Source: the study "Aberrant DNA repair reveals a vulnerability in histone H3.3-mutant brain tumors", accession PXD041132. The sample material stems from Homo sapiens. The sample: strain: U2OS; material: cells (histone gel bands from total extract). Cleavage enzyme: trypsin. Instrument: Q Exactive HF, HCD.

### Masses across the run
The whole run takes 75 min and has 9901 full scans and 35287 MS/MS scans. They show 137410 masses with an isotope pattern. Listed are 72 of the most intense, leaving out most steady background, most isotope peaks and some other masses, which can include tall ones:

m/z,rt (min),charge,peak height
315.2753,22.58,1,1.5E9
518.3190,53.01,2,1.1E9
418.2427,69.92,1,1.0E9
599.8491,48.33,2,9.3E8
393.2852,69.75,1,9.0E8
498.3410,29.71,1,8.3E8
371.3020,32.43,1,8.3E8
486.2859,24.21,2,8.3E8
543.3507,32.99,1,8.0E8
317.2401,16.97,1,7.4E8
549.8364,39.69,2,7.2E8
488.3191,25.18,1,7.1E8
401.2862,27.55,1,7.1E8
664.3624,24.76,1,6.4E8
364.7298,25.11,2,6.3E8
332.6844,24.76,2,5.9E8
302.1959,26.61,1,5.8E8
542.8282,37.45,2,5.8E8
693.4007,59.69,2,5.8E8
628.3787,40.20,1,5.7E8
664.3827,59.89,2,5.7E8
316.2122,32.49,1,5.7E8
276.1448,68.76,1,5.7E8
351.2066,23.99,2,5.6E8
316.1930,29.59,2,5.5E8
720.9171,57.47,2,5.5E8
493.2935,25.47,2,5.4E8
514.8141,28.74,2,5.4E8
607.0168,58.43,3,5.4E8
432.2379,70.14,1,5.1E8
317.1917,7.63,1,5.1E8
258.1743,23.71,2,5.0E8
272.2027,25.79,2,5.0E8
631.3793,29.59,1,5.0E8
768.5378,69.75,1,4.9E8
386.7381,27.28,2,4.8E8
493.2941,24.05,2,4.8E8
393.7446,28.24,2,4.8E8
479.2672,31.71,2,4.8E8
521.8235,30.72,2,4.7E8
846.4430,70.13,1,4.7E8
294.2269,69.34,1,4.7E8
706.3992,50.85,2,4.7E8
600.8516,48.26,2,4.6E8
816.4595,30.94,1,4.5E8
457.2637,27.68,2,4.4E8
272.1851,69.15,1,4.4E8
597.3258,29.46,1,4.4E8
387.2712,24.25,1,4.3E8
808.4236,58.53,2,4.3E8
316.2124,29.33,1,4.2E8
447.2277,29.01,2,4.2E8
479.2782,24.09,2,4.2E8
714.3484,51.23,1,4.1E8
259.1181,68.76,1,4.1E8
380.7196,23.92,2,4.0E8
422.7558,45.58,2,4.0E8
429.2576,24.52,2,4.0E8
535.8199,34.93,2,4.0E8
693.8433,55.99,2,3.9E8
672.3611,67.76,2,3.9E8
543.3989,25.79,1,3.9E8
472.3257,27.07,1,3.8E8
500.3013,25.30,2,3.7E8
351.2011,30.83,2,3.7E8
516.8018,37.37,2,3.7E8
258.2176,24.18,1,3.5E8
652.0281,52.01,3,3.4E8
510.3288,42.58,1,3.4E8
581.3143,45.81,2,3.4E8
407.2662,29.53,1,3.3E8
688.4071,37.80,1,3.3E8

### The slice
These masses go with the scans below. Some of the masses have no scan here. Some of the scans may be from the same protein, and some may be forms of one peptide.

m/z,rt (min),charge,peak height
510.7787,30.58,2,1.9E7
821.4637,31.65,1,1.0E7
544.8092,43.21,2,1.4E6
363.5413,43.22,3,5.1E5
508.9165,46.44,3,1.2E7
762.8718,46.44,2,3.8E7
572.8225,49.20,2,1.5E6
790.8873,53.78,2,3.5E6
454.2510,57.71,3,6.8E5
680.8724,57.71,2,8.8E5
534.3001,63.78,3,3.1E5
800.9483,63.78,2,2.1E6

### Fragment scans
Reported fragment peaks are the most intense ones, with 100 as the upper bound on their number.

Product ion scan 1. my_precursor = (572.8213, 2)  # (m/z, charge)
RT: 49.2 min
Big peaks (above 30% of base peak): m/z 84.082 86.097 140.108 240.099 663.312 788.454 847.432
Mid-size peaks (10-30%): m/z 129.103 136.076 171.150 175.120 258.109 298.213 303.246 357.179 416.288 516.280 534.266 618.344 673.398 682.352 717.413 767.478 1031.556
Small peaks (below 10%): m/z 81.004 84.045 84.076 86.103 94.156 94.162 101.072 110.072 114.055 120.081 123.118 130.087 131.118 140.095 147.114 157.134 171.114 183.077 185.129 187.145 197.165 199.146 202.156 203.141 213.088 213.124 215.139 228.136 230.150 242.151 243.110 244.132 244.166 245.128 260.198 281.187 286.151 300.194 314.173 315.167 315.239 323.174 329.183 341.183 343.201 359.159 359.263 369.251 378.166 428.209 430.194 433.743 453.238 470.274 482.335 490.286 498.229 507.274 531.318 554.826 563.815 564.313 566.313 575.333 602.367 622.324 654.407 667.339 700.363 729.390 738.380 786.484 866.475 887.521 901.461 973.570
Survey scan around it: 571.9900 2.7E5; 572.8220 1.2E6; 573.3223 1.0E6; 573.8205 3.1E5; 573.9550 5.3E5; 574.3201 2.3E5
Putative peptide: LK(prop)K(prop)ERPDF
Confidence: 90%
Interpreted peaks: 847.432 y6, 86.097 L/I immonium, 663.312 y5, 516.280 y7^2+, 298.213 b2, 1031.556 y7, 534.266 y4, 767.478 b5, 378.166 y3, 120.081 F immonium, 482.335 b3, 281.187 b2-NH3, 507.274 y7-H2O^2+, 470.274 internal K(prop)ER, 564.313 p-NH3^2+, 563.815 p-H2O^2+, 84.045 E-H2O immonium, 498.229 internal ERPD, 490.286 b7^2+

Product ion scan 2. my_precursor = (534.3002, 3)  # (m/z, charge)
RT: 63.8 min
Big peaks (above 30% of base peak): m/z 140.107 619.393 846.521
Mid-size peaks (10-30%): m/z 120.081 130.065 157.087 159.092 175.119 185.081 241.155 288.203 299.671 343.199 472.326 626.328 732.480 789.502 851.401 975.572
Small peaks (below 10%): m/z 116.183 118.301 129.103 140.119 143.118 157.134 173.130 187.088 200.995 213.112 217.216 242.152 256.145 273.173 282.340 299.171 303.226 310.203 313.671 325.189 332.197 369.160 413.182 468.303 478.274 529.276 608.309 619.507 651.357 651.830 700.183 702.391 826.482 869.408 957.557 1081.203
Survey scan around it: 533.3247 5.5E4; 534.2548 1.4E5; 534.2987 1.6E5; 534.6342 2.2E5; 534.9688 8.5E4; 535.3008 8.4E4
Putative peptide: K(prop)GTPWEGGLFK(prop)LR
Confidence: 55%
Competing matches: (prop)-KGTPWEGGLFK(prop)LR, 35%
Too few site-determining ions to place the modification firmly.
Interpreted peaks under the best match: 619.393 y4, 846.521 y7, 472.326 y3, 120.081 F immonium, 159.092 W immonium, 288.203 y2, 343.199 b3, 789.502 y6, 175.119 y1, 975.572 y8, 626.328 b5, 732.480 y5, 851.401 b8-H2O, 242.152 b2, 310.203 y4^2+, 332.197 internal FK(prop), 313.671 b5^2+, 157.134 a1, 869.408 b8, 957.557 y8-H2O, 413.182 internal PWE, 325.189 b3-H2O

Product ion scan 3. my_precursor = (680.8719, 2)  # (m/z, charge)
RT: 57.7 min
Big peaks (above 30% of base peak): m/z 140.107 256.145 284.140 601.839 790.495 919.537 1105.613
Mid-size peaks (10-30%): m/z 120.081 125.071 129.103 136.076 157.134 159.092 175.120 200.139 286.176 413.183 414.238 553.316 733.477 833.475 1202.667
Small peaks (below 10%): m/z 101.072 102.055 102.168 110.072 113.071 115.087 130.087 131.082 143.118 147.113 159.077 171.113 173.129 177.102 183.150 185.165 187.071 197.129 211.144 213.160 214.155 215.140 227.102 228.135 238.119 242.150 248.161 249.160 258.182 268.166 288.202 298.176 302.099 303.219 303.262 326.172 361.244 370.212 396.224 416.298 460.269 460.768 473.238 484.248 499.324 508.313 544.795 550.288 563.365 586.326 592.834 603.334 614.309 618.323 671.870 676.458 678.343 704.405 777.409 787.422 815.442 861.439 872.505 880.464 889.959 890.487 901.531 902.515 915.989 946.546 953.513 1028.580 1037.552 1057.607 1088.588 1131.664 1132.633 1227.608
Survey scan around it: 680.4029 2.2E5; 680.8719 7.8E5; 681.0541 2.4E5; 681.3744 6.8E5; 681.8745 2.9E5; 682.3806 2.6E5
Putative peptide: GTPWEGGLFKLR
Confidence: 99%
Interpreted peaks: 601.839 y10^2+, 919.537 y8, 790.495 y7, 284.140 internal PW, 256.145 internal PW-CO, 1105.613 y9, 175.120 y1, 553.316 y9^2+, 413.183 internal PWE, 1202.667 y10, 120.081 F immonium, 733.477 y6, 159.092 W immonium, 671.870 p-H2O^2+, 238.119 b3-H2O, 901.531 y8-H2O, 131.082 a2, 563.365 y4, 228.135 a3, 592.834 y10-H2O^2+, 159.077 b2, 416.298 y3, 902.515 y8-NH3, 102.055 E immonium, 171.113 internal GL, 544.795 y9-NH3^2+, 288.202 y2, 187.071 internal EG, 143.118 internal GL-CO, 676.458 y5, 460.269 y8^2+, 1088.588 y9-NH3

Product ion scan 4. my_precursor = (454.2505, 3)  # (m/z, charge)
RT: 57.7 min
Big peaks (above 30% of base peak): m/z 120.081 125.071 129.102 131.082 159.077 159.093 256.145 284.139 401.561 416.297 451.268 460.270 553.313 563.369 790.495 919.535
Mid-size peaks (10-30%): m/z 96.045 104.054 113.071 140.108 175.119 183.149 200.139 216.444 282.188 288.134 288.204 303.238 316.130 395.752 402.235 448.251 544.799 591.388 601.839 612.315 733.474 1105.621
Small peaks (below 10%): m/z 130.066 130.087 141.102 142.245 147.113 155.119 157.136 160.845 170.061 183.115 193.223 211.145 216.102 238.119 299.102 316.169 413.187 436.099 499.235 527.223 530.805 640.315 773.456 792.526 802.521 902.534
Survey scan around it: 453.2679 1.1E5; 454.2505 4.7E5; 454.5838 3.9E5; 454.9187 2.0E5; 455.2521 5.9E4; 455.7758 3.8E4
Same neutral mass as scan 3, in a different charge state and at about the same time. Shared peaks include that scan's y4, y6, y7, y8, y8^2+, y9, y9^2+ and y10^2+.
Putative peptide: GTPWEGGLFKLR
Confidence: 99%
Interpreted peaks: 401.561 y10^3+, 919.535 y8, 790.495 y7, 553.313 y9^2+, 256.145 internal PW-CO, 131.082 a2, 460.270 y8^2+, 563.369 y4, 416.297 y3, 120.081 F immonium, 284.139 internal PW, 159.077 b2, 451.268 y8-H2O^2+, 159.093 W immonium, 175.119 y1, 288.204 y2, 200.139 y3-NH3^2+, 395.752 y7^2+, 1105.621 y9, 601.839 y10^2+, 544.799 y9-NH3^2+, 316.130 internal WE, 282.188 y4^2+, 733.474 y6, 448.251 p-H2O^3+, 288.134 internal WE-CO, 527.223 internal PWEGG, 640.315 internal PWEGGL, 238.119 b3-H2O

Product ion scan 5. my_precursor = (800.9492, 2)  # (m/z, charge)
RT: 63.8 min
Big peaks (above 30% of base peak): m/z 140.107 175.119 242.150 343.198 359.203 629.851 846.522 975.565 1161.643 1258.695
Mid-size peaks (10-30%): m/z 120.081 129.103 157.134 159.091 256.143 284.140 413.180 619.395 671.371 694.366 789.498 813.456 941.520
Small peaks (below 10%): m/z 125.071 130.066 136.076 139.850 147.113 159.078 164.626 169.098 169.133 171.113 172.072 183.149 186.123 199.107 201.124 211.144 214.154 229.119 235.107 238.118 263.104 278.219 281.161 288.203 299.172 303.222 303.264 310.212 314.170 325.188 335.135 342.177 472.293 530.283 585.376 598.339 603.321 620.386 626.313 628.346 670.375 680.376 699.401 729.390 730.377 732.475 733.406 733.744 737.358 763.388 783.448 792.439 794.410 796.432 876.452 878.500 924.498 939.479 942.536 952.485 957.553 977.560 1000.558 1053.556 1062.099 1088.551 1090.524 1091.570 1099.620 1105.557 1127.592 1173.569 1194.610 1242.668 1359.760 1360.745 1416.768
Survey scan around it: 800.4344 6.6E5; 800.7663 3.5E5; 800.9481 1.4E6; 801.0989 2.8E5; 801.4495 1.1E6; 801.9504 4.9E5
Putative peptide: K(prop)GTPWEGGLFK(prop)LR
Confidence: 90%
Interpreted peaks: 1258.695 y10, 846.522 y7, 975.565 y8, 343.198 b3, 242.150 b2, 175.119 y1, 629.851 y10^2+, 1161.643 y9, 159.091 W immonium, 284.140 internal PW, 671.371 y11-H2O^2+, 120.081 F immonium, 256.143 internal PW-CO, 619.395 y4, 413.180 internal PWE, 157.134 a1, 789.498 y6, 1416.768 y12, 957.553 y8-H2O, 680.376 y11^2+, 325.188 b3-H2O, 288.203 y2, 214.154 a2, 792.439 p-NH3^2+, 737.358 b6-H2O, 159.078 internal GT, 171.113 internal GL, 199.107 internal TP, 732.475 y5

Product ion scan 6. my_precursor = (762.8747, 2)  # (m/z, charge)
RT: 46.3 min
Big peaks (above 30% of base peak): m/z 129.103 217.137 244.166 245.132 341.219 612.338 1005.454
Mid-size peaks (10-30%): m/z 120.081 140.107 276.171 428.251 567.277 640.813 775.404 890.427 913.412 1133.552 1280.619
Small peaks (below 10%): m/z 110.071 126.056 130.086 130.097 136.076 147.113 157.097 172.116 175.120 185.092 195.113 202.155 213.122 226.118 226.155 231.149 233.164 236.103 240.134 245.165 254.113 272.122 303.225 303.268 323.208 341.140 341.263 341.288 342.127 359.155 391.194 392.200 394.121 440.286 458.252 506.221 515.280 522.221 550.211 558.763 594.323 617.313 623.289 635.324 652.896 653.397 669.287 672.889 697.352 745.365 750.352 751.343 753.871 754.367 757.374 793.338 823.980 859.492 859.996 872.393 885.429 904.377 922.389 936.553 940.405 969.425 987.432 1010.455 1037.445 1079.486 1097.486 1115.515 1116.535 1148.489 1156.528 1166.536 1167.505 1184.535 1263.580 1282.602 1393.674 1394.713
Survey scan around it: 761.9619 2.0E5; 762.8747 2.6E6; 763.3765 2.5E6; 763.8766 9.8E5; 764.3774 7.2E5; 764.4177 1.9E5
Putative peptide: MLFKDDYPSSPPK
Confidence: 99%
Interpreted peaks: 341.219 y3, 217.137 a2, 129.103 y1-H2O, 1005.454 y9, 245.132 b2, 244.166 y2, 612.338 y6, 775.404 y7, 1133.552 y10, 640.813 y11^2+, 276.171 internal FK, 1280.619 y11, 120.081 F immonium, 567.277 y10^2+, 913.412 b7, 890.427 y8, 428.251 y4, 697.352 y12^2+, 323.208 y3-H2O, 1184.535 b10, 750.352 b6, 147.113 y1, 635.324 b5, 392.200 b3, 1166.536 b10-H2O, 226.155 y2-H2O, 522.221 internal KDDY, 754.367 p-NH3^2+, 136.076 Y immonium, 185.092 internal PS, 753.871 p-H2O^2+, 130.086 y1-NH3, 272.122 internal PSS, 515.280 y5, 558.763 y10-NH3^2+, 195.113 internal PP, 254.113 internal PSS-H2O, 617.313 b5-H2O, 1097.486 b9, 1167.505 b10-NH3, 359.155 internal KDD, 157.097 internal PS-CO, 987.432 y9-H2O, 1263.580 b11-H2O, 1116.535 y10-NH3, 1010.455 b8, 1079.486 b9-H2O, 594.323 y6-H2O

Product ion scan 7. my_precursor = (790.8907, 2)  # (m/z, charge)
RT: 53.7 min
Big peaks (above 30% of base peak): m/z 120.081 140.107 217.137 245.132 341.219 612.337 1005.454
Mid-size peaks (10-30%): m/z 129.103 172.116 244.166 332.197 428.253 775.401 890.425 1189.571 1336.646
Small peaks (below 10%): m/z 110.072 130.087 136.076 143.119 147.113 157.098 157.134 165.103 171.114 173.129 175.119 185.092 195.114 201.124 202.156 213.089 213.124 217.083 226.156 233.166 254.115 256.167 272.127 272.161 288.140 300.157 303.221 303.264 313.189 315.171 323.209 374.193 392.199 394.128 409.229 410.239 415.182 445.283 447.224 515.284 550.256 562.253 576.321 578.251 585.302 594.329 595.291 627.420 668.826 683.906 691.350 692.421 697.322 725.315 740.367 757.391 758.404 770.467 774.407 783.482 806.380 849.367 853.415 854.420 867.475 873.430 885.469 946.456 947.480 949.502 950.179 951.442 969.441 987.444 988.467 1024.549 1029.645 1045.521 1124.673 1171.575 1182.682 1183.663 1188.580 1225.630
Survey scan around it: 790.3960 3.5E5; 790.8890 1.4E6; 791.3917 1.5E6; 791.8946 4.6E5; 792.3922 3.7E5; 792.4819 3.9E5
Compared with scan 6, the neutral mass is about 56.03 Da heavier. Recurring here: that scan's y2, y3, y4, y5, y6, y7, y8 and y9. Moved by the same mass, divided by the ion's charge: that scan's b5 to 691.350, b6 to 806.380, b7 to 969.441, y10 to 1189.571, y10^2+ to 595.291.
Putative peptide: MLFK(prop)DDYPSSPPK
Confidence: 90%
Interpreted peaks: 341.219 y3, 217.137 a2, 1005.454 y9, 612.337 y6, 120.081 F immonium, 245.132 b2, 775.401 y7, 1189.571 y10, 244.166 y2, 1336.646 y11, 332.197 internal FK(prop), 890.425 y8, 129.103 y1-H2O, 428.253 y4, 447.224 internal FK(prop)D, 668.826 y11^2+, 323.209 y3-H2O, 595.291 y10^2+, 147.113 y1, 300.157 internal K(prop)D, 562.253 internal FK(prop)DD, 392.199 b3, 415.182 internal K(prop)DD, 136.076 Y immonium, 226.156 y2-H2O, 578.251 internal K(prop)DDY, 969.441 b7, 445.283 internal LFK(prop), 515.284 y5, 987.444 y9-H2O, 185.092 internal PS, 576.321 b4, 394.128 internal DDY, 130.087 y1-NH3, 272.161 internal K(prop)D-CO, 806.380 b6, 1171.575 y10-H2O, 691.350 b5, 195.114 internal PP, 594.329 y6-H2O, 757.391 y7-H2O, 410.239 y4-H2O, 254.115 internal PSS-H2O, 272.127 internal PSS, 374.193 b3-H2O, 157.098 internal PS-CO

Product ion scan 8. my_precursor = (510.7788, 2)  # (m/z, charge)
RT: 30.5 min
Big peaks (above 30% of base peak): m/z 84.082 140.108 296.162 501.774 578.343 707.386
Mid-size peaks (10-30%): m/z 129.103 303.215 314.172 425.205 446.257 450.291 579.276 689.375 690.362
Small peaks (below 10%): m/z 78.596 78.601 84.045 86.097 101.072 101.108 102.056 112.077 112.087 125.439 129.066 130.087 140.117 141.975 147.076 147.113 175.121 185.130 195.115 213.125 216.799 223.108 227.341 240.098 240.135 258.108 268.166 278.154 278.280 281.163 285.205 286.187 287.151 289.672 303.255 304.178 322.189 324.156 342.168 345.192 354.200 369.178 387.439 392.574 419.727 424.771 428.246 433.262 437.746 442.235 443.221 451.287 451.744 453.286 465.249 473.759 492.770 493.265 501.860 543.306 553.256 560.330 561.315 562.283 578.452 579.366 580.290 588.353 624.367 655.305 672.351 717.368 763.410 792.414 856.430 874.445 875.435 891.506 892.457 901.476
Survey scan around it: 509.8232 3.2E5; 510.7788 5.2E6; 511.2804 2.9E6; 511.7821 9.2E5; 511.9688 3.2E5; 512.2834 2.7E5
Putative peptide: LAEEKM(ox)RK
Confidence: 30%
Interpreted peaks: 501.774 p-H2O^2+, 707.386 y5, 296.162 b3-H2O, 84.082 K-NH3 immonium, 578.343 y4, 690.362 y5-NH3, 314.172 b3, 425.205 b4-H2O, 303.215 y2, 129.103 y1-H2O, 689.375 y5-H2O, 102.056 E immonium, 147.113 y1, 561.315 y4-NH3, 874.445 b7, 345.192 y5-H2O^2+, 130.087 y1-NH3, 84.045 E-H2O immonium, 443.221 b4, 856.430 b7-H2O, 286.187 y2-NH3, 354.200 y5^2+, 86.097 L/I immonium, 101.108 K immonium, 112.087 R-NH3 immonium, 185.130 b2, 285.205 y2-H2O, 289.672 y4^2+, 281.163 y4-NH3^2+

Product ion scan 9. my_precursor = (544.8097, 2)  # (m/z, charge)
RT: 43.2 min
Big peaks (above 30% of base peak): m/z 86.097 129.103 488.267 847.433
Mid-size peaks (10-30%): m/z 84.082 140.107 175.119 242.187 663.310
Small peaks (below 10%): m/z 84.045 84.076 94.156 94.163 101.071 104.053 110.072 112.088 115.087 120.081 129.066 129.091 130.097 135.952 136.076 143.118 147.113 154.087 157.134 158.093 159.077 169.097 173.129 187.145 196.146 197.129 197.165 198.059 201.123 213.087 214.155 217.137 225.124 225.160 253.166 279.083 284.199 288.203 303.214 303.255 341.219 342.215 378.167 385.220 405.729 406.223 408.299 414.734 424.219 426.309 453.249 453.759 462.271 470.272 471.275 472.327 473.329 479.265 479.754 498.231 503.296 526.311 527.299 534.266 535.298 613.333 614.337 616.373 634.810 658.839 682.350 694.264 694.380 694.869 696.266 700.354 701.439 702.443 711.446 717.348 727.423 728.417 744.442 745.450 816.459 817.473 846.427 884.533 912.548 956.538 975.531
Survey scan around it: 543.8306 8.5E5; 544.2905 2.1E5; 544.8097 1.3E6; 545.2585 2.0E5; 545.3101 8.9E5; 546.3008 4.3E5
Relative to scan 1, this peptide measures about 56.02 Da lighter. Shared peaks include that scan's y3, y4, y5 and y6. Moved by the same mass, divided by the ion's charge: that scan's b2 to 242.187, b3 to 426.309, b5 to 711.446, b7^2+ to 462.271, y7 to 975.531.
Putative peptide: LKK(prop)ERPDF
Confidence: 90%
Interpreted peaks: 847.433 y6, 488.267 y7^2+, 86.097 L/I immonium, 84.082 K-NH3 immonium, 663.310 y5, 242.187 b2, 479.754 y7-NH3^2+, 426.309 b3, 975.531 y7, 378.167 y3, 462.271 b7^2+, 534.266 y4, 120.081 F immonium, 470.272 internal K(prop)ER, 711.446 b5, 112.088 R-NH3 immonium, 225.160 b2-NH3, 498.231 internal ERPD, 408.299 b3-H2O, 424.219 y6^2+, 453.759 b7-NH3^2+, 84.045 E-H2O immonium, 479.265 y7-H2O^2+

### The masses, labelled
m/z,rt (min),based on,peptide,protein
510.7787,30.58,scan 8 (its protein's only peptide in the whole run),LAEEKM(ox)RK (only a guess),"TNNT1, if the peptide is right (rests on one peptide)"
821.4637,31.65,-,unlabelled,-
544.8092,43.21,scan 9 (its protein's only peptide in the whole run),LKK(prop)ERPDF,NDUFA4 (rests on one peptide)
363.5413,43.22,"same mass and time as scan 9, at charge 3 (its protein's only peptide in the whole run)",LKK(prop)ERPDF,NDUFA4 (rests on one peptide)
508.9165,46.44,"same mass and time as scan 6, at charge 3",MLFKDDYPSSPPK,UBE2I
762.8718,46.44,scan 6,MLFKDDYPSSPPK,UBE2I
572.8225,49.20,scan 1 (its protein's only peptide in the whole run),LK(prop)K(prop)ERPDF,NDUFA4 (rests on one peptide)
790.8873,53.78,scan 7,MLFK(prop)DDYPSSPPK,UBE2I
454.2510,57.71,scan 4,GTPWEGGLFKLR,UBE2I
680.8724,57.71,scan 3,GTPWEGGLFKLR,UBE2I
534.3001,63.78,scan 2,K(prop)GTPWEGGLFK(prop)LR (site uncertain),UBE2I
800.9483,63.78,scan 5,K(prop)GTPWEGGLFK(prop)LR,UBE2I

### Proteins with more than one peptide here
- Scans 2, 3, 4, 5, 6 and 7: 3 peptides of SUMO-conjugating enzyme UBC9 (UBE2I, P63279). These scans cover residues 49-74 of its 158 residues.